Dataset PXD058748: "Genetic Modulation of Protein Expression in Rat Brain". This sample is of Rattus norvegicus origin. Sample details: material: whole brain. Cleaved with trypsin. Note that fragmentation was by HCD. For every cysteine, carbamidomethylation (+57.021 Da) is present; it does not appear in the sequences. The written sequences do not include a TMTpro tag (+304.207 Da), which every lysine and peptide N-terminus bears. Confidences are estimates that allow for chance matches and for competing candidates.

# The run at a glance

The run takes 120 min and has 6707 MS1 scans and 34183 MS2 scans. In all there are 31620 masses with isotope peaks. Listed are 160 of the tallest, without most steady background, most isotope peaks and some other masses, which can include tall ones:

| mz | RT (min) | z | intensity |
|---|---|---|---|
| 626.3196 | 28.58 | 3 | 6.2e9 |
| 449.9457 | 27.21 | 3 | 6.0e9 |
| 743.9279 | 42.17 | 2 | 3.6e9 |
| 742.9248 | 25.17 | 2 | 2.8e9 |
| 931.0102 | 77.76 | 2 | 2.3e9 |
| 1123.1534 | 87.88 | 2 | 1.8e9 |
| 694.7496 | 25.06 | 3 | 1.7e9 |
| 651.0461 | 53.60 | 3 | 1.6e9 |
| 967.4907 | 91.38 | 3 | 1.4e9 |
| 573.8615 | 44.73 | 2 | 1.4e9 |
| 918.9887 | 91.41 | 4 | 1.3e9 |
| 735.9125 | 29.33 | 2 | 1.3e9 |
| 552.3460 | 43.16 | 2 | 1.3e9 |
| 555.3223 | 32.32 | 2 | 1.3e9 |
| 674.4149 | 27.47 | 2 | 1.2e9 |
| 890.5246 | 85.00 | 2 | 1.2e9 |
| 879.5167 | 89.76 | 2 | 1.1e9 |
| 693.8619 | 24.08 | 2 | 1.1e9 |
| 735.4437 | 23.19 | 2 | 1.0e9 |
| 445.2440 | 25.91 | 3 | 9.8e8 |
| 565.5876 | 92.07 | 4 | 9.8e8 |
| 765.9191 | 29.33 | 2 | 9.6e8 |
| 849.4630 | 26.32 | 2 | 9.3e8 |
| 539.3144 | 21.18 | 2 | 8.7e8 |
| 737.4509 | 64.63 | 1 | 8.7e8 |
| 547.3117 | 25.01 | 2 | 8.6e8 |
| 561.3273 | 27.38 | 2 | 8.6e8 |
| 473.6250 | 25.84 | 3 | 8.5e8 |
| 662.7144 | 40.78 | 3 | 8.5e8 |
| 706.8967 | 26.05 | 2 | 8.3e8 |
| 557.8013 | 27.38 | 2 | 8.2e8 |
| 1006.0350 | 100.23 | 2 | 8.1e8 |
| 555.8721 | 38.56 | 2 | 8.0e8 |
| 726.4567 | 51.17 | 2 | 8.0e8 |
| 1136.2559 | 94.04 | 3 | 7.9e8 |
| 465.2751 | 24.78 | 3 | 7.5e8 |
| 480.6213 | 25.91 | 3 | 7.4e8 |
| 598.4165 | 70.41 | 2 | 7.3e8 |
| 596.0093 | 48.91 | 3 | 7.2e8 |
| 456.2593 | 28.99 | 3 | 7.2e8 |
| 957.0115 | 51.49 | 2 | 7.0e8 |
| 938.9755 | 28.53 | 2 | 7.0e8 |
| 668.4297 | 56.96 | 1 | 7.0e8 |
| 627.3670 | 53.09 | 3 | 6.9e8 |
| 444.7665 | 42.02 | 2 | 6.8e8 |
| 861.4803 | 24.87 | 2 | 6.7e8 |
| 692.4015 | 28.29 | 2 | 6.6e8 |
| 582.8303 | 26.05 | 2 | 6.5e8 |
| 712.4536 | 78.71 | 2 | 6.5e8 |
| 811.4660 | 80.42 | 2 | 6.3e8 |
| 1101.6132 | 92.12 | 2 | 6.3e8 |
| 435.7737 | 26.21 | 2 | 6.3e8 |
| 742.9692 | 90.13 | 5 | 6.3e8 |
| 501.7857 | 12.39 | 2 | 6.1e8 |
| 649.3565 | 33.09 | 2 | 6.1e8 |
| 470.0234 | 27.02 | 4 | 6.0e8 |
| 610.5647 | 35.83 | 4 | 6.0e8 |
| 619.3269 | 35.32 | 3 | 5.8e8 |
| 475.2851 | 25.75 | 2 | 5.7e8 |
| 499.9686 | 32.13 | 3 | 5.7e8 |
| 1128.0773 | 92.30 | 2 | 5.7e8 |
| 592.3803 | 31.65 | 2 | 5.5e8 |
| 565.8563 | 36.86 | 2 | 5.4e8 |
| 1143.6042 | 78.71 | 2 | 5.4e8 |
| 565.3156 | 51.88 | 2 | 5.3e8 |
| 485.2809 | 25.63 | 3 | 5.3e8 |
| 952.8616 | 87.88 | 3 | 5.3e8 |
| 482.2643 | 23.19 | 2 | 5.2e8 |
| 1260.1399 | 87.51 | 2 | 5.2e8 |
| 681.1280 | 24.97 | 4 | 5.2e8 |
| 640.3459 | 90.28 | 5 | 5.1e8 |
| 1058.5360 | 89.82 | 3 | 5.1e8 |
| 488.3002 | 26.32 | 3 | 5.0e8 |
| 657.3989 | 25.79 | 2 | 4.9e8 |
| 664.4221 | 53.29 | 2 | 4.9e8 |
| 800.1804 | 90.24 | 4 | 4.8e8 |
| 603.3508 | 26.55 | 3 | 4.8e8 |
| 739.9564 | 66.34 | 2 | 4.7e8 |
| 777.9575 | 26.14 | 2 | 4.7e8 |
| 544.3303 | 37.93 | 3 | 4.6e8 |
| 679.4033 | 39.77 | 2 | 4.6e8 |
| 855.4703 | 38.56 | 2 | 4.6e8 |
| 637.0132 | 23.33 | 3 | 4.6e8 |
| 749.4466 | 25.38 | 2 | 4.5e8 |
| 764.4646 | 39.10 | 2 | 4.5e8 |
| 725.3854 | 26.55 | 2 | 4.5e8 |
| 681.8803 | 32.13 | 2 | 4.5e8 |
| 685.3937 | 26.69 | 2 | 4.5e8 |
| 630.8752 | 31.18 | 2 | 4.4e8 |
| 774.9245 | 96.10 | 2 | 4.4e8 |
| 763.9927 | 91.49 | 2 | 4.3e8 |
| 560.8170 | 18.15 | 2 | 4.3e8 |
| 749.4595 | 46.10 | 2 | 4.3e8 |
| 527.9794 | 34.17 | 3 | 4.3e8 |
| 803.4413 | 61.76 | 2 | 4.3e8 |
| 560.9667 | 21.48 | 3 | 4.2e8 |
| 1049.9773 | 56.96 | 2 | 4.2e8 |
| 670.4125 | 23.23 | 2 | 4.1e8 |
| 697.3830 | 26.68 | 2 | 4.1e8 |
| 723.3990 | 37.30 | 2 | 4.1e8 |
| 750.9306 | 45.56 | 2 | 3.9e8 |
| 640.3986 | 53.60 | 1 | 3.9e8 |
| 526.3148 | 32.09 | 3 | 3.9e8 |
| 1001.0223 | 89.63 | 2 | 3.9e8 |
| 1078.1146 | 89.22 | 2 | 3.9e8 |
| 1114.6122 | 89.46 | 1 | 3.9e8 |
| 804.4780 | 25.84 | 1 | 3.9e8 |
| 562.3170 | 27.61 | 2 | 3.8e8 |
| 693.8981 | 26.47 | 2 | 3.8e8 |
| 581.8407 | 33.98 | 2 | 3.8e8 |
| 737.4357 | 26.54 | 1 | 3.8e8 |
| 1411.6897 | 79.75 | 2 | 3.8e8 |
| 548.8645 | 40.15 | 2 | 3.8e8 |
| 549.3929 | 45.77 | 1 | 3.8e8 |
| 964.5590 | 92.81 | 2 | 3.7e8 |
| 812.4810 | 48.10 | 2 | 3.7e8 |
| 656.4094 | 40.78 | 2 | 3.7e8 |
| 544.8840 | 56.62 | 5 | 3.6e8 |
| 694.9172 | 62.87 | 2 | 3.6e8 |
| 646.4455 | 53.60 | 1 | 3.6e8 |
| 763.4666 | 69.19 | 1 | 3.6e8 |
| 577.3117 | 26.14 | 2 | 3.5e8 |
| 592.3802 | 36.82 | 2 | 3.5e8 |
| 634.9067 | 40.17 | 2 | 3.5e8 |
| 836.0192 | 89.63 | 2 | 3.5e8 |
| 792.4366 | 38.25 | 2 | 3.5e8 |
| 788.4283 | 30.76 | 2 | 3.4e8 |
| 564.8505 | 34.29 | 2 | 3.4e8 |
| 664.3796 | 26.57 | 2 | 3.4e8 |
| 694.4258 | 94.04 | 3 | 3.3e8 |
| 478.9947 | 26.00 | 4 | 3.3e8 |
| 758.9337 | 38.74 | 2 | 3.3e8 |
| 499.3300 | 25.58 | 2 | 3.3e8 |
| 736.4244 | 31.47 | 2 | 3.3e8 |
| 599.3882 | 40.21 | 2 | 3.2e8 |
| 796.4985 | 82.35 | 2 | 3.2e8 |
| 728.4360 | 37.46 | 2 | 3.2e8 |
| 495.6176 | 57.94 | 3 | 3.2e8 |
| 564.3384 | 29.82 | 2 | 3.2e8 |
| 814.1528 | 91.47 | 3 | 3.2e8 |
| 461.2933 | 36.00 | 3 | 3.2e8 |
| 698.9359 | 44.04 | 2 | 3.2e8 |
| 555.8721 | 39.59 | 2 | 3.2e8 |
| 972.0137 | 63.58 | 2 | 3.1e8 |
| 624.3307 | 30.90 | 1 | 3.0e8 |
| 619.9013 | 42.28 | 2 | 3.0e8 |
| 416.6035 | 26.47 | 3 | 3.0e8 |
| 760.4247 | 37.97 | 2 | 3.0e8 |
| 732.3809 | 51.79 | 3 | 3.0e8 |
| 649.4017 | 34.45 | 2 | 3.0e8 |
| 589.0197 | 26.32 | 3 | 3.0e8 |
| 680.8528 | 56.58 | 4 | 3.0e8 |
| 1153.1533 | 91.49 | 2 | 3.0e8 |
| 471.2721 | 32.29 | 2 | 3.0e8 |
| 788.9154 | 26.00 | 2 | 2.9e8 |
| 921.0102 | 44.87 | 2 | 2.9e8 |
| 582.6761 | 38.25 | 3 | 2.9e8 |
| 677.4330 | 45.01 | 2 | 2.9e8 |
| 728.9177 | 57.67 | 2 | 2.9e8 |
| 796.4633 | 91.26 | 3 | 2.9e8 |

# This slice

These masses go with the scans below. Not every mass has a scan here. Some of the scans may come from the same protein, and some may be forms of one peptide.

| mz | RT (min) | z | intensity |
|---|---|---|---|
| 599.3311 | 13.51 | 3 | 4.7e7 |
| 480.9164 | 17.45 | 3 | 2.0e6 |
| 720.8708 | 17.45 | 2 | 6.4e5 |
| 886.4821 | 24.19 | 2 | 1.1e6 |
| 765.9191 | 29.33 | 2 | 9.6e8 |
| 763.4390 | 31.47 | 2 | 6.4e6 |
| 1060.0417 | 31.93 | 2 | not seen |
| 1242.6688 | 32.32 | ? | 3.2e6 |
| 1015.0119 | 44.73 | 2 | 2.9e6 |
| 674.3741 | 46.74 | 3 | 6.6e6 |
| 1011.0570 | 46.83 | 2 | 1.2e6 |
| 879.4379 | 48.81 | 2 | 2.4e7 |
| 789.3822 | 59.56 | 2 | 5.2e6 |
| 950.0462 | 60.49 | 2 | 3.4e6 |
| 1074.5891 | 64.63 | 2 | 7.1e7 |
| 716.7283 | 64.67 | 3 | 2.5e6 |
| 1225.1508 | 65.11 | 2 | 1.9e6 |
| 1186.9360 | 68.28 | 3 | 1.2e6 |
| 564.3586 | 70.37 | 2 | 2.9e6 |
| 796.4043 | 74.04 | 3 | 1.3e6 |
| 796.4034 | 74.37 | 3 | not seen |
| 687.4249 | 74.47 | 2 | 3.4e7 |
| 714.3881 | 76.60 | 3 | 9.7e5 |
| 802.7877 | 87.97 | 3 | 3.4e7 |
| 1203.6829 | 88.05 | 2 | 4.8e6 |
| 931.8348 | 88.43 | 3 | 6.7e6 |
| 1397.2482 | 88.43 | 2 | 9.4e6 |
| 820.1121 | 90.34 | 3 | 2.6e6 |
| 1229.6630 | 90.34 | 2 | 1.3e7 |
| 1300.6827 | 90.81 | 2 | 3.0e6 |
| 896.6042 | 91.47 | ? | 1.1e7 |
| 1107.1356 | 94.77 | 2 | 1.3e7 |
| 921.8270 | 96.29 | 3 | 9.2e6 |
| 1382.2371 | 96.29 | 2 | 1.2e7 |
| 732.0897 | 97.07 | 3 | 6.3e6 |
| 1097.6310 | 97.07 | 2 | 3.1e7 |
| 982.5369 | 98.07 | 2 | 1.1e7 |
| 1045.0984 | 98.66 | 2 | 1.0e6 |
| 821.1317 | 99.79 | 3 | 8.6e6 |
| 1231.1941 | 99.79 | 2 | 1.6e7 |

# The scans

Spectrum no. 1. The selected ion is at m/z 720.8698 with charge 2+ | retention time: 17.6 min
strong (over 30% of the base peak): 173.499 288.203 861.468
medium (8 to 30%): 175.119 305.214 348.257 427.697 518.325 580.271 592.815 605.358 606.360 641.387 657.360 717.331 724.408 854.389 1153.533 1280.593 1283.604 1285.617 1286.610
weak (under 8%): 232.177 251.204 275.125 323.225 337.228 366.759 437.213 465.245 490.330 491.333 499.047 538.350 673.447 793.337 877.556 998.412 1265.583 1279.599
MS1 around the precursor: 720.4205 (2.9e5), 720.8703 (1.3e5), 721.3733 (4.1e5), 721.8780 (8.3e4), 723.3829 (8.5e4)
Interpreted peaks: 175.119 y1, 275.125 int. HH, 288.203 y2, 305.214 cleaved tag, 427.697 b4^2, 437.213 int. HIAD, 465.245 b1, 580.271 b2, 717.331 b3, 724.408 y6, 854.389 b4, 861.468 y7, 1153.533 b7
Hits: {"CDHHIADLR": "high, 98%"}
Protein: Growth arrest-specific protein 7 (Gas7, O55148)

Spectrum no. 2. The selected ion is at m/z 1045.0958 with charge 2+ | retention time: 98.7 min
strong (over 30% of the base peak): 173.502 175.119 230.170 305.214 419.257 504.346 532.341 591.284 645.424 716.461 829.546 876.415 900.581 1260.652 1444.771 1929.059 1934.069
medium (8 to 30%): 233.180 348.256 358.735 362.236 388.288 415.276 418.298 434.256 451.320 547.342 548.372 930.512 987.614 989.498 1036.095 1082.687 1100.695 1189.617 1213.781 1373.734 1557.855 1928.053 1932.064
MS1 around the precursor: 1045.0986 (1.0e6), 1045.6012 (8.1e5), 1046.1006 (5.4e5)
Interpreted peaks: 175.119 y1, 305.214 cleaved tag, 362.236 b1, 419.257 b2, 504.346 a3, 532.341 b3, 591.284 y6, 645.424 b4, 716.461 b5, 829.546 b6, 876.415 y9, 900.581 b7, 987.614 b8, 989.498 y10, 1036.095 prec-18^2, 1082.687 b9-18, 1100.695 b9, 1189.617 y12, 1213.781 b10, 1260.652 y13, 1373.734 y14, 1444.771 y15, 1557.855 y16
Hits: {"GGILAIASLIGVEGGNSTR": "high, 99%"}
Protein: Serine/threonine-protein kinase mTOR (Mtor, P42346)

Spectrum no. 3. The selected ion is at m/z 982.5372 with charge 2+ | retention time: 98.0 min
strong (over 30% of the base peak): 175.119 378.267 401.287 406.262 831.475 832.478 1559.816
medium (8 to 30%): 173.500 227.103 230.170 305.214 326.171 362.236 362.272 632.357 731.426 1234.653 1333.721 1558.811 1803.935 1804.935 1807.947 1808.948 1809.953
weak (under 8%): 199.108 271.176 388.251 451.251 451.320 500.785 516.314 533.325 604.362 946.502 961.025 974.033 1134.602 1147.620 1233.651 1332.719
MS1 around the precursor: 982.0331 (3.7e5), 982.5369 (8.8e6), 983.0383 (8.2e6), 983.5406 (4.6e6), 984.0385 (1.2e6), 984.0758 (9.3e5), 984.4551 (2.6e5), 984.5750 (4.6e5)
Interpreted peaks: 175.119 y1, 199.108 int. PE-28, 227.103 int. PE, 271.176 y2-17, 305.214 cleaved tag, 326.171 int. PEV, 378.267 a1, 401.287 y3, 406.262 b1, 516.314 y4, 604.362 a3, 632.357 b3, 731.426 b4, 831.475 y7, 832.478 y7 M+1, 946.502 y8, 974.033 prec-17^2, 1233.651 y11, 1332.719 y12, 1558.811 y14
Hits: {"TPEVSTVDAMLDLIR": "high, 99%"}
Protein: Excitatory amino acid transporter 3 (Slc1a1, P51907)

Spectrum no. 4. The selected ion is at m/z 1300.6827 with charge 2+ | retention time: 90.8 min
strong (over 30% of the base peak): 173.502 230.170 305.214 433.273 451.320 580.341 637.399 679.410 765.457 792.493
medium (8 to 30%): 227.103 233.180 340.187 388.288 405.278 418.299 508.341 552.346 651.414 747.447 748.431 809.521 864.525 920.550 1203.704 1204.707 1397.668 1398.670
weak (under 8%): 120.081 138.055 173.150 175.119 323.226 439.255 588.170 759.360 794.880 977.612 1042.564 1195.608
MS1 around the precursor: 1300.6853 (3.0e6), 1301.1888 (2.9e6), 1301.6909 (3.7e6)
Interpreted peaks: 120.081 immonium F, 227.103 int. PE, 305.214 cleaved tag, 340.187 int. PEL, 405.278 a1, 433.273 b1, 439.255 int. PELV, 451.320 y1, 552.346 a2, 580.341 b2, 637.399 y2, 651.414 a3, 679.410 b3, 747.447 y3-18, 748.431 y3-17, 765.457 y3, 792.493 b4, 864.525 y4, 920.550 b5, 977.612 y5, 1195.608 b7, 1203.704 y7, 1204.707 y7 M+1, 1397.668 b9, 1398.670 b9 M+1
Hits: {"QFVLQCDSDPELVQWK": "high, 99%"}
Protein: G protein-coupled receptor kinase (Grk2, F1LMA4)

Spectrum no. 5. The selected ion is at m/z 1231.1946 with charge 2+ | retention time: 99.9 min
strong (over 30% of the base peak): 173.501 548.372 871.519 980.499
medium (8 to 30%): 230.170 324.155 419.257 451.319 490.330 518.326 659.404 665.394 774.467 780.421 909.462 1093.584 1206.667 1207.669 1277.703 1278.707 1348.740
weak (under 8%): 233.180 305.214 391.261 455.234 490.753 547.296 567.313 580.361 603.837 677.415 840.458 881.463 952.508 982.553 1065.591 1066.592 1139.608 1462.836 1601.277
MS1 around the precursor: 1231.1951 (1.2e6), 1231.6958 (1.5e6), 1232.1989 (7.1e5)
Interpreted peaks: 305.214 cleaved tag, 324.155 int. EPP, 391.261 a1, 419.257 b1, 451.319 y1, 490.330 a2, 518.326 b2, 548.372 y2, 659.404 y3-18, 665.394 b3, 677.415 y3, 774.467 y4, 780.421 b4, 871.519 y5, 881.463 a5, 909.462 b5, 952.508 a6, 980.499 b6, 982.553 y6-18, 1065.591 a7, 1066.592 a7 M+1, 1093.584 b7, 1206.667 b8, 1207.669 b8 M+1, 1277.703 b9, 1278.707 b9 M+1, 1348.740 b10
Hits: {"NVFDEAILAALEPPEPK": "high, 99%"}
Protein: Cell division control protein 42 homolog (Cdc42, Q8CFN2)

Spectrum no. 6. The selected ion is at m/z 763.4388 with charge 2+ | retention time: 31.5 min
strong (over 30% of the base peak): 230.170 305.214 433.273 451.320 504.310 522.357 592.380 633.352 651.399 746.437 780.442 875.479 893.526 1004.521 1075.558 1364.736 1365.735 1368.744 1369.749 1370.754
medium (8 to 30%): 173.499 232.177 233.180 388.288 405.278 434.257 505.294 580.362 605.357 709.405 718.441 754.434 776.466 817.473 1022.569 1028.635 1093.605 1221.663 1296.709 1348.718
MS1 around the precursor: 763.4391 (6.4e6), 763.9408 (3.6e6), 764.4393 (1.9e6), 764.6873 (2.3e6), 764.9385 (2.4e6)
Interpreted peaks: 305.214 cleaved tag, 434.257 b1, 451.320 y1, 505.294 b2, 580.362 y2, 605.357 a3, 633.352 b3, 709.405 y3, 718.441 a4, 746.437 b4, 754.434 prec-18^2, 780.442 y4, 817.473 b5, 893.526 y5, 1075.558 b7
Hits: {"EAQLAEEK": "high, 99%"}
Protein: Bicaudal D homolog 2 (Drosophila) (Bicd2, Q496Z1)

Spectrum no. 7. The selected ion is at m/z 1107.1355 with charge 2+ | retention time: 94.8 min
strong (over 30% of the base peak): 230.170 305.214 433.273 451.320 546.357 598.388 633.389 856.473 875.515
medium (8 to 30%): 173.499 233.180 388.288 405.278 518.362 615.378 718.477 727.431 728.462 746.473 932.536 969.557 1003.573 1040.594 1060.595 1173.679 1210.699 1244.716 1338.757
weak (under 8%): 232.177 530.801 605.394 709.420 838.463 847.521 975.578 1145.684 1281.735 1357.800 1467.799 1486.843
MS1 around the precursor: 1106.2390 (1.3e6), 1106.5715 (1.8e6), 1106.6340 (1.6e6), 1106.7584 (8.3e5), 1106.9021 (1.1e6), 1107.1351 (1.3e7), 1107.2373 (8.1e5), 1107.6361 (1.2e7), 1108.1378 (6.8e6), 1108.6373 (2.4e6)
Interpreted peaks: 305.214 cleaved tag, 405.278 a1, 433.273 b1, 451.320 y1, 518.362 a2, 546.357 b2, 598.388 y2, 605.394 a3, 615.378 b3-18, 633.389 b3, 709.420 y3-18, 718.477 a4, 727.431 y3, 728.462 b4-18, 746.473 b4, 838.463 y4-18, 847.521 a5, 856.473 y4, 875.515 b5, 932.536 b6, 969.557 y5, 975.578 a7, 1003.573 b7, 1040.594 y6, 1060.595 b8, 1145.684 a9, 1173.679 b9, 1210.699 y8, 1244.716 b10, 1281.735 y9, 1338.757 y10, 1357.800 b11, 1467.799 y11, 1486.843 b12
Hits: {"QLSLEGAGLAIEEFK": "high, 99%"}
Protein: Synergin gamma (Synrg, Q9JKC9)

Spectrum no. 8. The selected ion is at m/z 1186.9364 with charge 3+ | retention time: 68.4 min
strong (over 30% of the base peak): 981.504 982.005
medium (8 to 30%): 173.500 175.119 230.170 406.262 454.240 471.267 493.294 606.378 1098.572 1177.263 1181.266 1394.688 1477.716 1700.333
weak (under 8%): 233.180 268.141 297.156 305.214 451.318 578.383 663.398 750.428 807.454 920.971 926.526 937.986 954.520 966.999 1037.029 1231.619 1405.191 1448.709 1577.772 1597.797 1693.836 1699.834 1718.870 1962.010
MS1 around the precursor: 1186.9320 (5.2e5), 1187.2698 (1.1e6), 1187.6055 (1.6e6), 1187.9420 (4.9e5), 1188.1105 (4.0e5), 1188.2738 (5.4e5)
Interpreted peaks: 175.119 y1, 297.156 int. PAQ, 305.214 cleaved tag, 406.262 b1, 454.240 y4-17, 471.267 y4, 493.294 b2, 578.383 a3, 606.378 b3, 663.398 b4, 750.428 b5, 807.454 b6, 920.971 b16^2, 926.526 a7, 937.986 y17^2, 954.520 b7, 981.504 y18^2, 982.005 y18^2 M+1, 1098.572 b9, 1181.266 prec-17^3, 1394.688 y13, 1405.191 y27^2, 1448.709 y28^2, 1597.797 b14, 1718.870 y16, 1962.010 y18
Hits: {"TSLGSGFGSPSVTDSRPLNPSTYSSSTLPAQR": "fairly high, 90%"}
Protein: Plakophilin 4 (Pkp4, F1M2K6)

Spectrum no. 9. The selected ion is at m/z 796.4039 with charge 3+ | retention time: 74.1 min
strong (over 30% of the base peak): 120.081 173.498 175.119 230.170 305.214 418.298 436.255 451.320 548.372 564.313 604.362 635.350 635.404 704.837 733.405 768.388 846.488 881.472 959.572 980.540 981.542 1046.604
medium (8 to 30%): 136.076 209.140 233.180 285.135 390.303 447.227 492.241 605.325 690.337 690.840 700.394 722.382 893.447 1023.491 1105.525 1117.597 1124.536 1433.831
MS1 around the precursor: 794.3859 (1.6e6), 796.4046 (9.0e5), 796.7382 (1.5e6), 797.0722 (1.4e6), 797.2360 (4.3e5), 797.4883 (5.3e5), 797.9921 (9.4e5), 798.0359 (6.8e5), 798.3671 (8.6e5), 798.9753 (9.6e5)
Interpreted peaks: 120.081 immonium F, 136.076 immonium Y, 175.119 y1, 305.214 cleaved tag, 436.255 b1, 492.241 y4, 564.313 b2, 605.325 y5, 635.350 b3, 722.382 b4, 768.388 y6, 881.472 y7, 893.447 b6, 980.540 y8, 981.542 y8 M+1, 1105.525 b8-18, 1117.597 y9
Hits: {"MQASNGETFHVLYLTTDR": "high, 99%"}
Protein: Semaphorin-7A (Sema7a, A6J4Y5)

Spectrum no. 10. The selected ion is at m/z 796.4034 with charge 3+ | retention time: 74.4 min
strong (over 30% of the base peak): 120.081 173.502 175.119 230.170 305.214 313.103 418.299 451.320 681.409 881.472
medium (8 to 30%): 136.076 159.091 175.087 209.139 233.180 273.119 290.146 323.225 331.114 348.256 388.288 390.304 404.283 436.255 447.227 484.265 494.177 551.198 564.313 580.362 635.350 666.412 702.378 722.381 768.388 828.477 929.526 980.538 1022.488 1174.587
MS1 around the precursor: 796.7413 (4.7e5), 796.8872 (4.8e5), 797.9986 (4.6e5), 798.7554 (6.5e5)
The same precursor as scan 9 and at about the same time. Recurring here: that scan's b1, b2, b3, b4, y1, y6, y7 and y8.
Interpreted peaks: 120.081 immonium F, 136.076 immonium Y, 175.119 y1, 273.119 y2-17, 290.146 y2, 305.214 cleaved tag, 436.255 b1, 564.313 b2, 635.350 b3, 722.381 b4, 768.388 y6, 881.472 y7, 980.538 y8, 1022.488 b7
Hits: {"MQASNGETFHVLYLTTDR": "high, 99%"}
Protein: Semaphorin-7A (Sema7a, A6J4Y5)

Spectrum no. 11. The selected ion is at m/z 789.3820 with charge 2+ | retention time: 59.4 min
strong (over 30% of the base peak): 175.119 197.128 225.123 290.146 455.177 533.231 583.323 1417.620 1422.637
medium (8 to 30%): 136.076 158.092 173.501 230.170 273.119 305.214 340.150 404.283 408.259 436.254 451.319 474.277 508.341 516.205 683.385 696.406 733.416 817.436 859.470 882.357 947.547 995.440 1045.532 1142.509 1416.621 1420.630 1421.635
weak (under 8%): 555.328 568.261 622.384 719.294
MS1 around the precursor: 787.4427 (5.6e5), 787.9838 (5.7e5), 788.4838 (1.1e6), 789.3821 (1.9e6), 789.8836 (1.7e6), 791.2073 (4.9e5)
Interpreted peaks: 136.076 immonium Y, 158.092 y1-17, 175.119 y1, 273.119 y2-17, 290.146 y2, 305.214 cleaved tag, 408.259 a1, 436.254 b1, 516.205 y4-17, 533.231 y4, 555.328 a2, 583.323 b2, 696.406 b3, 719.294 y6, 859.470 b4, 882.357 y7, 995.440 y8, 1045.532 b6, 1142.509 y9
Hits: {"MFLYADNEDR": "high, 99%"}
Protein: Vacuolar protein sorting-associated protein VTA1 homolog (Vta1, A6JP73)

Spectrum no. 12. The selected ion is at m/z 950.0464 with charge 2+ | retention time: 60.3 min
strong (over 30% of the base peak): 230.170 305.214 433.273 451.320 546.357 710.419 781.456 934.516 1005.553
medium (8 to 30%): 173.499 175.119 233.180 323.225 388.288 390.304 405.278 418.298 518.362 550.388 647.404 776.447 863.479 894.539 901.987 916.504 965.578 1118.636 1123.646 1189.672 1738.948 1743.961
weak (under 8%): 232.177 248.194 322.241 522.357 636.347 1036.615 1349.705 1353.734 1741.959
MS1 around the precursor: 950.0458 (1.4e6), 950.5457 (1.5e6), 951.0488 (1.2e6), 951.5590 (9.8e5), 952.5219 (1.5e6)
Interpreted peaks: 305.214 cleaved tag, 405.278 a1, 433.273 b1, 451.320 y1, 518.362 a2, 546.357 b2, 550.388 y2, 647.404 b3, 710.419 y3, 776.447 b4, 781.456 y4, 863.479 b5, 894.539 y5, 916.504 b6-18, 934.516 b6, 965.578 y6, 1005.553 b7, 1036.615 y7, 1118.636 b8, 1123.646 y8, 1189.672 b9, 1349.705 b10, 1353.734 y10
Hits: {"QLTESAAIACVK": "high, 99%"}
Protein: Neurofibromin (Nf1, P97526)

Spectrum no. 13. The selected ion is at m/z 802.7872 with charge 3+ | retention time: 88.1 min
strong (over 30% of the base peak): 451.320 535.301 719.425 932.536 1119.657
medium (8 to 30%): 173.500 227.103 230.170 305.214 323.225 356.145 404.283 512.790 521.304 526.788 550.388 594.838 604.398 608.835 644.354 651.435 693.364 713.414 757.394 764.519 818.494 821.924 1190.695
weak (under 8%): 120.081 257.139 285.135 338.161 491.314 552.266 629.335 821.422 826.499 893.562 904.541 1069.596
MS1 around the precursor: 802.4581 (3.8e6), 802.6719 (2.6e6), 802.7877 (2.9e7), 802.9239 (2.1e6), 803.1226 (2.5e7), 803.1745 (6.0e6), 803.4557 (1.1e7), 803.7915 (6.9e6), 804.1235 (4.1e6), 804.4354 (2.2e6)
Interpreted peaks: 120.081 immonium F, 227.103 int. PE, 257.139 int. HF-28, 285.135 int. HF, 305.214 cleaved tag, 356.145 int. PEE, 404.283 b1, 451.320 y1, 491.314 b2, 526.788 b7-17^2, 535.301 b7^2, 550.388 y2, 604.398 b3, 608.835 b8^2, 644.354 b9^2, 651.435 y3, 719.425 b4, 757.394 b11^2, 764.519 y4, 818.494 b5, 821.924 b12^2, 893.562 y5, 904.541 a6, 932.536 b6, 1069.596 b7, 1119.657 y7, 1190.695 y8
Hits: {"VSLDVNHFAPEELTVK": "high, 99%"}
Protein: Heat shock protein beta-1 (Hspb1, P42930)

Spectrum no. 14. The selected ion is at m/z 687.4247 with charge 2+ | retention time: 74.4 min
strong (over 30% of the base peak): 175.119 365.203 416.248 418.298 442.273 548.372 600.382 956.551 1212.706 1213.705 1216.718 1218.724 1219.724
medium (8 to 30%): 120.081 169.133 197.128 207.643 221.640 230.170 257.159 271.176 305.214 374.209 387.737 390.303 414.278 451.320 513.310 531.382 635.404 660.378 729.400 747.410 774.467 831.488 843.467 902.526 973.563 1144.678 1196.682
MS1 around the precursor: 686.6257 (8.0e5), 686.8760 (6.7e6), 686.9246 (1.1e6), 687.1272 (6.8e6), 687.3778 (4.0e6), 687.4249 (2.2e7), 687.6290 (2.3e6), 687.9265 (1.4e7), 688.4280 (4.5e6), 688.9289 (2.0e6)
Interpreted peaks: 175.119 y1, 271.176 y2-17, 305.214 cleaved tag, 390.303 a1, 418.298 b1, 531.382 b2, 600.382 y6, 774.467 b4, 831.488 b5, 843.467 y8, 902.526 b6, 956.551 y9, 973.563 b7
Hits: {"IINEGAAILR": "high, 99%"}
Protein: Serine/threonine-protein phosphatase 2B catalytic subunit beta isoform (Ppp3cb, P20651)

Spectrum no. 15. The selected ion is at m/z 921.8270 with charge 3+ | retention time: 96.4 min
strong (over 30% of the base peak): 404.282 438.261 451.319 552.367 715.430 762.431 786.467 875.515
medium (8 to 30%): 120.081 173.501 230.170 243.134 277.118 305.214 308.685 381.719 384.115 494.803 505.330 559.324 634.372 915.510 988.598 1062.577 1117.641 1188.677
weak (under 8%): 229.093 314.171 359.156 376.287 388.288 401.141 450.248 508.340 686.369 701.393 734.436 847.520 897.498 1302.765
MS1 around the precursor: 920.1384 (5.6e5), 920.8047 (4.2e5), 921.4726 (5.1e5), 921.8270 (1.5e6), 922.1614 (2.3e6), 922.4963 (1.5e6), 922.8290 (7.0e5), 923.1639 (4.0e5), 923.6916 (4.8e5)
Interpreted peaks: 120.081 immonium F, 229.093 int. NN, 243.134 int. IE, 277.118 int. FE, 305.214 cleaved tag, 314.171 int. IEA, 359.156 int. TEQ, 376.287 a1, 401.141 int. NNGD, 404.282 b1, 451.319 y1, 505.330 b2, 552.367 y2, 634.372 b3, 715.430 y3, 734.436 a4, 762.431 b4, 786.467 y4, 847.520 a5, 875.515 b5, 897.498 y5-18, 915.510 y5, 988.598 b6, 1062.577 y6, 1117.641 b7, 1188.677 b8
Hits: {"VTEQLIEAINNGDFEAYTK": "high, 99%"}
Protein: Calcium/calmodulin-dependent protein kinase type II subunit delta (Camk2d, P15791)

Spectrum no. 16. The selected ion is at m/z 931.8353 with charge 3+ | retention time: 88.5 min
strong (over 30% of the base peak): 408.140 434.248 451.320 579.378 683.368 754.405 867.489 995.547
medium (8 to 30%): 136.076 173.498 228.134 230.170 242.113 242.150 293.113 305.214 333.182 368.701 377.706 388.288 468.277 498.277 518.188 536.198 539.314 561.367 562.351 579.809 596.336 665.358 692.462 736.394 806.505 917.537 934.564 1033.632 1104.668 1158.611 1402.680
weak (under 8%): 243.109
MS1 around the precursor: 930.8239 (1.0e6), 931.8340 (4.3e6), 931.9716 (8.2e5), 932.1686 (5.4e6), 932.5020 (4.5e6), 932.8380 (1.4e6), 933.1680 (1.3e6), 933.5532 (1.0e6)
Interpreted peaks: 136.076 immonium Y, 228.134 int. VQ, 242.150 int. LQ, 243.109 int. QN, 293.113 int. YE, 305.214 cleaved tag, 408.140 int. YED, 451.320 y1, 468.277 b1, 536.198 int. QYED, 539.314 b2, 561.367 y2-18, 562.351 y2-17, 579.378 y2, 596.336 b3, 665.358 b4-18, 683.368 b4, 692.462 y3, 736.394 b5-18, 754.405 b5, 806.505 y4, 867.489 b6, 917.537 y5-17, 934.564 y5, 995.547 b7, 1033.632 y6, 1104.668 y7, 1158.611 b8, 1402.680 b10
Hits: {"YAGSALQYEDVSTAVQNLQK": "high, 99%"}
Protein: Vacuolar protein sorting-associated protein VTA1 homolog (Vta1, A6JP73)

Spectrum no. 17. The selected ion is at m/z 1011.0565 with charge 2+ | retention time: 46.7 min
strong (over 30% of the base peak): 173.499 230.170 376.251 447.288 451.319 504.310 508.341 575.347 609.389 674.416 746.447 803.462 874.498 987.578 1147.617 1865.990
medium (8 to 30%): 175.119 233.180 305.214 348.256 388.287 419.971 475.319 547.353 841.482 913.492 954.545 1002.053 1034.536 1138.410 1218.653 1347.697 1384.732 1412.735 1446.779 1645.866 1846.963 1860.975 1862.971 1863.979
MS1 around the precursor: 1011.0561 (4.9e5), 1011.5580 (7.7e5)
Interpreted peaks: 305.214 cleaved tag, 348.256 a1, 376.251 b1, 447.288 b2, 451.319 y1, 504.310 b3, 508.341 y2, 547.353 a4, 575.347 b4, 609.389 y3, 674.416 b5, 746.447 y4, 803.462 b6, 874.498 b7, 987.578 b8, 1002.053 prec-18^2, 1034.536 y7, 1147.617 b9, 1218.653 b10, 1347.697 y10, 1384.732 a12, 1412.735 b12, 1446.779 y11, 1645.866 y14
Hits: {"AAGAVEALCAGHTGK": "high, 99%"}
Protein: Protein phosphatase 6, regulatory subunit 2 (Ppp6r2, A0A0G2JV49)

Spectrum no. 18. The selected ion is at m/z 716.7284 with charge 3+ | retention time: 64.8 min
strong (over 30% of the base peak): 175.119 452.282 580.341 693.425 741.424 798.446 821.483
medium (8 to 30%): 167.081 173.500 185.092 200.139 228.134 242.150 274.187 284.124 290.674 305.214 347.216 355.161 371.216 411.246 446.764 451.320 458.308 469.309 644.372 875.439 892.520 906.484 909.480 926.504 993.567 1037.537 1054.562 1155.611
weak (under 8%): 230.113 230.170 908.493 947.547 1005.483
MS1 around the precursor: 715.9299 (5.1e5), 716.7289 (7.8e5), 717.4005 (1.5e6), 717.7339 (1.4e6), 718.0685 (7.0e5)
Interpreted peaks: 175.119 y1, 230.113 int. TQ, 242.150 int. QL, 274.187 y2, 284.124 int. PGE, 305.214 cleaved tag, 355.161 int. PGEA, 371.216 y7^2, 452.282 b1, 458.308 y4, 580.341 b2, 644.372 y6, 693.425 b3, 741.424 y7, 798.446 y8, 821.483 b4, 892.520 b5, 908.493 y9-18, 909.480 y9-17, 926.504 y9, 993.567 b6, 1037.537 y10-17, 1054.562 y10, 1155.611 y11
Hits: {"FQLQATTQQGPGEAIVR": "high, 99%"}
Protein: Neural cell adhesion molecule L1 (rCG_43874, A6KRU7)

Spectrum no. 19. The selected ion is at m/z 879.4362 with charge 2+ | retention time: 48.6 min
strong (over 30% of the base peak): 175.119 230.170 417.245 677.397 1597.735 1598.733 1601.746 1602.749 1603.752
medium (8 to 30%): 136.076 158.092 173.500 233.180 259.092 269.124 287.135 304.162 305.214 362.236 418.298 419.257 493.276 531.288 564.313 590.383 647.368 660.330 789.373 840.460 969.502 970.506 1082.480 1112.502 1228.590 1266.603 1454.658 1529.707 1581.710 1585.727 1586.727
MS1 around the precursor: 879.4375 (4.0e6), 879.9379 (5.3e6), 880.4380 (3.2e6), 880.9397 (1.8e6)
Interpreted peaks: 136.076 immonium Y, 158.092 y1-17, 175.119 y1, 287.135 y2-17, 304.162 y2, 305.214 cleaved tag, 362.236 b1, 493.276 b2, 531.288 y4, 564.313 b3, 660.330 y5, 677.397 b4, 789.373 y6, 840.460 b5, 969.502 b6, 970.506 b6 M+1
Hits: {"GMALYEEEQVER": "high, 99%"}
Protein: Rabphilin-3A (Rph3a, P47709)

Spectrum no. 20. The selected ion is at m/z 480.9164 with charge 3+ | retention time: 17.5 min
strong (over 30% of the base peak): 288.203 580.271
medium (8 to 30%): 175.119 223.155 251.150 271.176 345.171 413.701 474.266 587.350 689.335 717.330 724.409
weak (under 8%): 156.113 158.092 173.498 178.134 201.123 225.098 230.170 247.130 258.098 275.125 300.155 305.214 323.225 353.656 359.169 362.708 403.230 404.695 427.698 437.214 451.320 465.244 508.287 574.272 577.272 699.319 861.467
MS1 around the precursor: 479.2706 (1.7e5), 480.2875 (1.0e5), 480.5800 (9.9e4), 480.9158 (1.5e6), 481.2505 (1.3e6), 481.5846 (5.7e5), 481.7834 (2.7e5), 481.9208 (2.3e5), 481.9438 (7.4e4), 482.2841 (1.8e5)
Same neutral mass as scan 1, at another charge and at about the same time. The peaks in common include scan 1's b1, b2, b3, b4^2, y1, y2, y6 and y7.
Interpreted peaks: 158.092 y1-17, 175.119 y1, 223.155 int. HI-28, 247.130 int. HH-28, 251.150 int. HI, 271.176 y2-17, 275.125 int. HH, 288.203 y2, 300.155 int. IAD, 305.214 cleaved tag, 359.169 b3^2, 362.708 y6^2, 403.230 y3, 427.698 b4^2, 437.214 int. HIAD, 465.244 b1, 474.266 y4, 577.272 b7^2, 580.271 b2, 587.350 y5, 689.335 a3, 699.319 b3-18, 717.330 b3, 724.409 y6, 861.467 y7
Hits: {"CDHHIADLR": "high, 99%"}
Protein: Growth arrest-specific protein 7 (Gas7, O55148)

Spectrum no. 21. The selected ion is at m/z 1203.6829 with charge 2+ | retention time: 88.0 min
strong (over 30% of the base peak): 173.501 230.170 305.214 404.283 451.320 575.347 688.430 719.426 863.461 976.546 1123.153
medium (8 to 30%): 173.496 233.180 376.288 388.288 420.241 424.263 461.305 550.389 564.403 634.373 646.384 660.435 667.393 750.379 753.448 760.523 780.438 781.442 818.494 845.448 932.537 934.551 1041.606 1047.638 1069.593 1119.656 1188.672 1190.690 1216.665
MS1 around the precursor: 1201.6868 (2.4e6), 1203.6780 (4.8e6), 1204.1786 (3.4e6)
Same neutral mass as scan 13, at another charge and at about the same time. The peaks in common include that scan's b4, b5, b6, b7, y1, y2, y7 and y8.
Interpreted peaks: 305.214 cleaved tag, 376.288 a1, 404.283 b1, 451.320 y1, 550.389 y2, 719.426 b4, 818.494 b5, 932.537 b6, 1041.606 a7, 1069.593 b7, 1119.656 y7, 1188.672 a8, 1190.690 y8, 1216.665 b8
Hits: {"VSLDVNHFAPEELTVK": "high, 99%"}
Protein: Heat shock protein beta-1 (Hspb1, P42930)

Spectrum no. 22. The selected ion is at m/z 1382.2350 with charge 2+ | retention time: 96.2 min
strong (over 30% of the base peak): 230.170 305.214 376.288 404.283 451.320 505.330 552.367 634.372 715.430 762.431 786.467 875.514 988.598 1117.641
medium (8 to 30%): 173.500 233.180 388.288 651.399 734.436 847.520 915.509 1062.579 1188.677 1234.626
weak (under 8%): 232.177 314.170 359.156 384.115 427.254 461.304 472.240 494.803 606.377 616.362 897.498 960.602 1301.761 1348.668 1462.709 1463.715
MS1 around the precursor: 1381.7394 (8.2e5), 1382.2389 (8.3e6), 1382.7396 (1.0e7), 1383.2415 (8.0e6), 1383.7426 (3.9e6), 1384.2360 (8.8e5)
The same neutral mass as scan 15, at another charge and at about the same time. The peaks in common include scan 15's b7, b8, y1, y2, y3, y4, y5 and y6.
Interpreted peaks: 305.214 cleaved tag, 314.170 int. IEA, 359.156 int. TEQ, 376.288 a1, 404.283 b1, 427.254 int. LIEA, 451.320 y1, 472.240 int. TEQL, 505.330 b2, 552.367 y2, 606.377 a3, 616.362 b3-18, 634.372 b3, 715.430 y3, 734.436 a4, 762.431 b4, 786.467 y4, 847.520 a5, 875.514 b5, 897.498 y5-18, 915.509 y5, 960.602 a6, 988.598 b6, 1062.579 y6, 1117.641 b7, 1188.677 b8, 1234.626 y8, 1301.761 b9, 1348.668 y9, 1462.709 y10, 1463.715 y10 M+1
Hits: {"VTEQLIEAINNGDFEAYTK": "high, 99%"}
Protein: Calcium/calmodulin-dependent protein kinase type II subunit delta (Camk2d, P15791)

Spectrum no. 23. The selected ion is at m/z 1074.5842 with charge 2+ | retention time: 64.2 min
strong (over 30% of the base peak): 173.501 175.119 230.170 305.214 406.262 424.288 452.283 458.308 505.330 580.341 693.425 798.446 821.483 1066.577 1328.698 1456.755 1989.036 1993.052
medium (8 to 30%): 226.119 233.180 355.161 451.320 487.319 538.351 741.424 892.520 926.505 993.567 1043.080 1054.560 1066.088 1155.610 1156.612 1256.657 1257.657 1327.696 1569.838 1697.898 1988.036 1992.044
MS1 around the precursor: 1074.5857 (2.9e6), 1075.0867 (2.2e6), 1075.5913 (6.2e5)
The same neutral mass as scan 18, at another charge. Recurring here: scan 18's b6, y1, y4, y7, y8, y9, y10 and y11.
Interpreted peaks: 175.119 y1, 305.214 cleaved tag, 355.161 int. PGEA, 424.288 a1, 452.283 b1, 458.308 y4, 580.341 b2, 693.425 b3, 741.424 y7, 798.446 y8, 821.483 b4, 892.520 b5, 926.505 y9, 993.567 b6, 1054.560 y10, 1155.610 y11, 1156.612 y11 M+1, 1256.657 y12, 1257.657 y12 M+1, 1327.696 y13
Hits: {"FQLQATTQQGPGEAIVR": "high, 99%"}
Protein: Neural cell adhesion molecule L1 (rCG_43874, A6KRU7)

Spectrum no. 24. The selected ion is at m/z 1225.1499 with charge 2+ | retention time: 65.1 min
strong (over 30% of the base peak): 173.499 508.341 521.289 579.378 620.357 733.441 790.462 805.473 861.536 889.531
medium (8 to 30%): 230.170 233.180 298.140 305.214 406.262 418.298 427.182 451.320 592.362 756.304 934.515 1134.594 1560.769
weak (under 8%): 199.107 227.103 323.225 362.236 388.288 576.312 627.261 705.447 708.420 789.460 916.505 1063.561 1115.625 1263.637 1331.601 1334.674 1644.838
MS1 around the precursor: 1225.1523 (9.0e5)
Interpreted peaks: 199.107 int. PE-28, 227.103 int. PE, 298.140 int. PEA, 305.214 cleaved tag, 406.262 b1, 427.182 int. PEAE, 451.320 y1, 508.341 y2, 521.289 b2, 579.378 y3, 592.362 a3, 620.357 b3, 627.261 int. PEAEAE, 705.447 a4, 708.420 y4, 733.441 b4, 790.462 b5, 805.473 y5, 861.536 a6, 889.531 b6, 916.505 y6-18, 934.515 y6, 1063.561 y7, 1115.625 b8, 1134.594 y8, 1263.637 y9, 1334.674 y10, 1560.769 y12, 1644.838 b13
Hits: {"TDVLGVPEAEAEEPEAGK": "high, 99%"}
Protein: Kinase suppressor of ras 1 (Ksr1, A0A8I6AAT0)

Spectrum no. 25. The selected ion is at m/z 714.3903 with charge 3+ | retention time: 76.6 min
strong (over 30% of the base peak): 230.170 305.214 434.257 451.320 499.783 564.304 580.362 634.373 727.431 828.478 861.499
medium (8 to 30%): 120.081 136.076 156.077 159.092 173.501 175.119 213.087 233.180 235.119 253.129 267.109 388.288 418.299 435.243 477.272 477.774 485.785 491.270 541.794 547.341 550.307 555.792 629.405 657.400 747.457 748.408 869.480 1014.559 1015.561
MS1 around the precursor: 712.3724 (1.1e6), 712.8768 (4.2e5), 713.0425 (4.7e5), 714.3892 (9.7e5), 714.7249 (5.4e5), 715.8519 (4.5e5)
Interpreted peaks: 120.081 immonium F, 159.092 immonium W, 267.109 int. HE, 305.214 cleaved tag, 434.257 b1, 451.320 y1, 491.270 b6-17^2, 499.783 b6^2, 547.341 b2, 555.792 b7-17^2, 564.304 b7^2, 580.362 y2, 634.373 b3, 727.431 y3, 747.457 b4, 828.478 y4, 861.499 b5, 1014.559 y5
Hits: {"EISLNHEWTFEK": "high, 99%"}
Protein: Volume-regulated anion channel subunit LRRC8D (Lrrc8d, Q5U308)

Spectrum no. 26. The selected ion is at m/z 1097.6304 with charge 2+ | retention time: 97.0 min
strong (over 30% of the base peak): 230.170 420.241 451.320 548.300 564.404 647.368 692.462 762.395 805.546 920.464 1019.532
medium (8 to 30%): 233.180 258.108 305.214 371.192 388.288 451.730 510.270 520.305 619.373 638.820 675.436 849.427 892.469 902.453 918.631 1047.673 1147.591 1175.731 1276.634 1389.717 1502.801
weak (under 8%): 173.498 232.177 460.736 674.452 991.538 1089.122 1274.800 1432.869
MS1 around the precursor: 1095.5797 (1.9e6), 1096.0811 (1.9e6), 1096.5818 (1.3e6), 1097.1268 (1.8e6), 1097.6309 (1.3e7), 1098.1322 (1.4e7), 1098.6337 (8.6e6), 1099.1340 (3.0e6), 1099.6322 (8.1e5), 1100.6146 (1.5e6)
Interpreted peaks: 258.108 int. QE, 305.214 cleaved tag, 371.192 int. QEL, 420.241 b1, 451.320 y1, 520.305 a2, 548.300 b2, 564.404 y2, 619.373 a3, 647.368 b3, 674.452 y3-18, 675.436 y3-17, 692.462 y3, 762.395 b4, 805.546 y4, 849.427 b5, 892.469 a6, 902.453 b6-18, 918.631 y5, 920.464 b6, 991.538 a7, 1019.532 b7, 1047.673 y6, 1089.122 prec-17^2, 1147.591 b8, 1175.731 y7, 1274.800 y8, 1276.634 b9, 1389.717 b10, 1432.869 y10, 1502.801 b11
Hits: {"DQVDSAVQELLQLK": "high, 99%"}
Protein: Bifunctional glutamate/proline--tRNA ligase (Eprs1, A0A8I6GJ92)

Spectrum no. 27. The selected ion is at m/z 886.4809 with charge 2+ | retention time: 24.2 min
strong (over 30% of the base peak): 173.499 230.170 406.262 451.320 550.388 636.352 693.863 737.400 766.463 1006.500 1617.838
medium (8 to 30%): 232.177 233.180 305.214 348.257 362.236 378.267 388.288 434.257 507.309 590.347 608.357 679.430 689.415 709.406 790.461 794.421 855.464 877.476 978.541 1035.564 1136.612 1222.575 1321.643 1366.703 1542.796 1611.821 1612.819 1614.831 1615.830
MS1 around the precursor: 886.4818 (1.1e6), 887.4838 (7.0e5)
Interpreted peaks: 305.214 cleaved tag, 378.267 a1, 406.262 b1, 451.320 y1, 507.309 b2, 550.388 y2, 608.357 a3, 636.352 b3, 679.430 y3, 709.406 a4, 737.400 b4, 766.463 y4, 794.421 b5, 877.476 prec-18^2, 978.541 y6, 1006.500 b7, 1035.564 y7, 1136.612 y8, 1222.575 b9, 1321.643 b10, 1366.703 y10
Hits: {"TTETGPDSEVK": "high, 99%"}
Protein: Band 4.1-like protein 1 (Epb41l1, Q9WTP0)

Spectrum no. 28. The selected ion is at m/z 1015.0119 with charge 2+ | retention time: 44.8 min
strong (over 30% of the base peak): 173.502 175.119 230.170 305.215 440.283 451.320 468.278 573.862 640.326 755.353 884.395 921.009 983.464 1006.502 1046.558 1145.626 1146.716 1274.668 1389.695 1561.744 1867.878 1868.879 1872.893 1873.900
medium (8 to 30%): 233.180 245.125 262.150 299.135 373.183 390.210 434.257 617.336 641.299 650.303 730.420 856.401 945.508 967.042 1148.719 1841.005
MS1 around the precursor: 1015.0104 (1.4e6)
Interpreted peaks: 175.119 y1, 245.125 y2-17, 262.150 y2, 305.215 cleaved tag, 373.183 y3-17, 390.210 y3, 440.283 a1, 468.278 b1, 617.336 y5, 640.326 b3, 730.420 y6, 755.353 b4, 856.401 a5, 884.395 b5, 945.508 y8, 983.464 b6, 1006.502 prec-17^2, 1046.558 y9, 1145.626 y10, 1274.668 y11, 1389.695 y12, 1561.744 y14
Hits: {"YGDDEVTNTLQVQSR": "high, 99%"}
Protein: Rhotekin (Rtkn, Q6V7V2)

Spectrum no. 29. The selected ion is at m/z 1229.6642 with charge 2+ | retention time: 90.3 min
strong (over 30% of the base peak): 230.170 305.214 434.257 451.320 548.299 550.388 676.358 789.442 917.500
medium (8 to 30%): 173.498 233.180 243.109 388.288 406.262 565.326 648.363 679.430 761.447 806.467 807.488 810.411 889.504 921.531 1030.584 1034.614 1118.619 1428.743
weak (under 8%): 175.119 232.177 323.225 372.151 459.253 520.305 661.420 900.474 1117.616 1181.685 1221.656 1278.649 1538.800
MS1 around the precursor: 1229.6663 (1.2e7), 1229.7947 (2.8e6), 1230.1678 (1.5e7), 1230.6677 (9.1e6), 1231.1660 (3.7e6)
Interpreted peaks: 243.109 int. NQ, 305.214 cleaved tag, 372.151 int. NQE, 406.262 a1, 434.257 b1, 451.320 y1, 520.305 a2, 548.299 b2, 550.388 y2, 648.363 a3, 661.420 y3-18, 676.358 b3, 679.430 y3, 761.447 a4, 789.442 b4, 807.488 y4, 889.504 a5, 900.474 b5-17, 917.500 b5, 921.531 y5, 1030.584 b6, 1034.614 y6, 1117.616 b7, 1118.619 b7 M+1, 1181.685 y7, 1428.743 y9
Hits: {"ENQLQLSCFINQEVK": "high, 99%"}
Protein: Ubiquitin carboxyl-terminal hydrolase (Usp14, Q5U2N2)

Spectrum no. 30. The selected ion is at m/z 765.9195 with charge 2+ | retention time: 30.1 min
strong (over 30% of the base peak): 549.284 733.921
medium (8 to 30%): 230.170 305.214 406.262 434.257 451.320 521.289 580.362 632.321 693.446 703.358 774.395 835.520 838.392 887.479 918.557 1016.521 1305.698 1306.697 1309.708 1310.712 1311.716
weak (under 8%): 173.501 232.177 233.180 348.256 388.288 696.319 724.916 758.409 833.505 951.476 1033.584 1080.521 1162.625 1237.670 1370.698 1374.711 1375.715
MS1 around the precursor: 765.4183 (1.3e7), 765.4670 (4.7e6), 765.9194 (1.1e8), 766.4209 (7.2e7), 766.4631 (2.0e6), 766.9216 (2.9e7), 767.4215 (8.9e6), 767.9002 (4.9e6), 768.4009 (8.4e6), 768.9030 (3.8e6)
Interpreted peaks: 305.214 cleaved tag, 406.262 a1, 434.257 b1, 451.320 y1, 521.289 a2, 549.284 b2, 580.362 y2, 632.321 b3-64, 693.446 y3, 696.319 b3, 703.358 b4-64, 733.921 prec-64^2, 774.395 b5-64, 835.520 y5, 838.392 b5, 887.479 b6-64, 918.557 y6-64, 951.476 b6, 1016.521 b7-64, 1033.584 y7-64, 1080.521 b7
Hits: {"EDM(ox)AALEK": "high, 99%"}
Protein: Tubulin alpha-1A chain (Tuba1a, P68370) (or a close relative)

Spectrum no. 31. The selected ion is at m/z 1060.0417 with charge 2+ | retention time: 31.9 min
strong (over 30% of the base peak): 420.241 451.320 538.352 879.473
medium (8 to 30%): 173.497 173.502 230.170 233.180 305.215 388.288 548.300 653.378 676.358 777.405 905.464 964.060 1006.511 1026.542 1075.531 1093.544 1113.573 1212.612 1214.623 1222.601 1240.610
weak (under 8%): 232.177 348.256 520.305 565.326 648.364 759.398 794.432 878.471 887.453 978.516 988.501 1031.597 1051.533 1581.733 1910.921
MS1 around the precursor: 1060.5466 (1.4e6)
Interpreted peaks: 305.215 cleaved tag, 420.241 b1, 451.320 y1, 520.305 a2, 538.352 y2, 548.300 b2, 648.364 a3, 653.378 y3, 676.358 b3, 759.398 b4-18, 777.405 b4, 879.473 y5, 887.453 b5-18, 905.464 b5, 978.516 a6, 988.501 b6-18, 1006.511 b6, 1026.542 y6, 1051.533 prec-17^2, 1075.531 b7-18, 1093.544 b7, 1113.573 y7, 1212.612 a8, 1214.623 y8, 1222.601 b8-18, 1240.610 b8, 1581.733 b11
Hits: {"DQQTQTSFPEDSK": "high, 99%"}
Protein: RCG45278, isoform CRA_a (Jcad, A6K9F8)

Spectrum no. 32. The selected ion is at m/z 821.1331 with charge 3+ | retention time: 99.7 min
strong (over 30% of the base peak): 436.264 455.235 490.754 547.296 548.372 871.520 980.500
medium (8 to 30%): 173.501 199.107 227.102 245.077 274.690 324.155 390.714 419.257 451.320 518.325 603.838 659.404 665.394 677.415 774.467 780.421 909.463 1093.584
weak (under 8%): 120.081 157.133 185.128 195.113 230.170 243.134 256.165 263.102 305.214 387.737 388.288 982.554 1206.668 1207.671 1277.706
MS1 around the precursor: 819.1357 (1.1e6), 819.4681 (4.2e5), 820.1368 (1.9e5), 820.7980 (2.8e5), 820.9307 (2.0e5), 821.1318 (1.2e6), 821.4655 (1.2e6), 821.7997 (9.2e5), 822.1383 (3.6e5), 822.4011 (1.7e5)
The same neutral mass as scan 5, in a different charge state and at about the same time. Shared peaks include scan 5's b7, b8, b9, y1, y2, y3, y4 and y5.
Interpreted peaks: 120.081 immonium F, 157.133 int. AI-28, 185.128 int. AI, 195.113 int. PP, 199.107 int. EP-28, 227.102 int. EP, 243.134 int. LE, 245.077 int. DE, 256.165 int. LAA, 263.102 int. FD, 274.690 y2^2, 305.214 cleaved tag, 324.155 int. EPP, 387.737 y4^2, 419.257 b1, 436.264 y5^2, 451.320 y1, 518.325 b2, 548.372 y2, 659.404 y3-18, 665.394 b3, 677.415 y3, 774.467 y4, 780.421 b4, 871.520 y5, 909.463 b5, 980.500 b6, 982.554 y6-18, 1093.584 b7, 1206.668 b8, 1207.671 b8 M+1, 1277.706 b9
Hits: {"NVFDEAILAALEPPEPK": "high, 99%"}
Protein: Cell division control protein 42 homolog (Cdc42, Q8CFN2)

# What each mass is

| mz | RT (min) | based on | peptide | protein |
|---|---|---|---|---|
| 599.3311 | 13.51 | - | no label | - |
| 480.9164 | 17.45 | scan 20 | CDHHIADLR | Gas7 |
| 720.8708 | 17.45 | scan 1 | CDHHIADLR | Gas7 |
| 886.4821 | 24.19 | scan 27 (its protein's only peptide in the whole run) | TTETGPDSEVK | Epb41l1 (rests on one peptide) |
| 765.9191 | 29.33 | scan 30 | EDM(ox)AALEK | Tuba1a (or a close relative) |
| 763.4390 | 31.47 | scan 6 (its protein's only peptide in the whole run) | EAQLAEEK | Bicd2 (rests on one peptide) |
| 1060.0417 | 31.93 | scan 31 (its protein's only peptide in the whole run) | DQQTQTSFPEDSK | Jcad (rests on one peptide) |
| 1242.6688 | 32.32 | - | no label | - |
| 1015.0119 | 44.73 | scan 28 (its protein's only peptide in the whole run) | YGDDEVTNTLQVQSR | Rtkn (rests on one peptide) |
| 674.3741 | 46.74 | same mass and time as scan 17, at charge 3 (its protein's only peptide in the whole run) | AAGAVEALCAGHTGK | Ppp6r2 (rests on one peptide) |
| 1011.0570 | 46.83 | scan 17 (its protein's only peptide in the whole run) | AAGAVEALCAGHTGK | Ppp6r2 (rests on one peptide) |
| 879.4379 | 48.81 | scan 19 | GMALYEEEQVER | Rph3a |
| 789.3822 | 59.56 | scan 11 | MFLYADNEDR | Vta1 |
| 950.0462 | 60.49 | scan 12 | QLTESAAIACVK | Nf1 |
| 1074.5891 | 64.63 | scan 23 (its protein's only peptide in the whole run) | FQLQATTQQGPGEAIVR | Neural cell adhesion molecule L1 (A6KRU7) (rests on one peptide) |
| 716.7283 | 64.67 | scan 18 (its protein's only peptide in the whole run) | FQLQATTQQGPGEAIVR | Neural cell adhesion molecule L1 (A6KRU7) (rests on one peptide) |
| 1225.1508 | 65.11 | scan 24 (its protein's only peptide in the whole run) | TDVLGVPEAEAEEPEAGK | Ksr1 (rests on one peptide) |
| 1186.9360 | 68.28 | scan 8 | TSLGSGFGSPSVTDSRPLNPSTYSSSTLPAQR | Pkp4 |
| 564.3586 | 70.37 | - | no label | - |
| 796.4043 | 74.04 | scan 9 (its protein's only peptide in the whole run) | MQASNGETFHVLYLTTDR | Sema7a (rests on one peptide) |
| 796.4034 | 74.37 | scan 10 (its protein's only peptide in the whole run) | MQASNGETFHVLYLTTDR | Sema7a (rests on one peptide) |
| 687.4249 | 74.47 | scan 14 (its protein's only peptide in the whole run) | IINEGAAILR | Ppp3cb (rests on one peptide) |
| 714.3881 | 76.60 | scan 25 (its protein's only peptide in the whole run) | EISLNHEWTFEK | Lrrc8d (rests on one peptide) |
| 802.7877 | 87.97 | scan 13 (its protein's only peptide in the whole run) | VSLDVNHFAPEELTVK | Hspb1 (rests on one peptide) |
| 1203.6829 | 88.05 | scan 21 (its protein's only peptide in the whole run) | VSLDVNHFAPEELTVK | Hspb1 (rests on one peptide) |
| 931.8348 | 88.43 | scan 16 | YAGSALQYEDVSTAVQNLQK | Vta1 |
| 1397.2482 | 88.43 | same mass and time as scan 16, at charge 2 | YAGSALQYEDVSTAVQNLQK | Vta1 |
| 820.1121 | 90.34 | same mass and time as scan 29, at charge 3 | ENQLQLSCFINQEVK | Usp14 |
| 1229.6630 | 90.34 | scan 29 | ENQLQLSCFINQEVK | Usp14 |
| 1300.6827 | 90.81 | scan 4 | QFVLQCDSDPELVQWK | Grk2 |
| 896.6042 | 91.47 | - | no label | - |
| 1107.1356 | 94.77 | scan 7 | QLSLEGAGLAIEEFK | Synrg |
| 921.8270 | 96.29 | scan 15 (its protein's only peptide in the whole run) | VTEQLIEAINNGDFEAYTK | Camk2d (rests on one peptide) |
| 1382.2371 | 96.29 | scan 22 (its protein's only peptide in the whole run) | VTEQLIEAINNGDFEAYTK | Camk2d (rests on one peptide) |
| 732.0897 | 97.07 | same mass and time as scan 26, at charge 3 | DQVDSAVQELLQLK | Eprs1 |
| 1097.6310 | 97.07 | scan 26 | DQVDSAVQELLQLK | Eprs1 |
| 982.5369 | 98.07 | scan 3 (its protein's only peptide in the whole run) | TPEVSTVDAMLDLIR | Slc1a1 (rests on one peptide) |
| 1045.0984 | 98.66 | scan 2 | GGILAIASLIGVEGGNSTR | Mtor |
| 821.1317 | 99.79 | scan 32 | NVFDEAILAALEPPEPK | Cdc42 |
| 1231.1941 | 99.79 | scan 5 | NVFDEAILAALEPPEPK | Cdc42 |

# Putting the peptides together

- Scans 11 and 16: 2 peptides of Vacuolar protein sorting-associated protein VTA1 homolog (Vta1, A6JP73). These scans cover residues 97-106 and 280-299 of its 309 residues.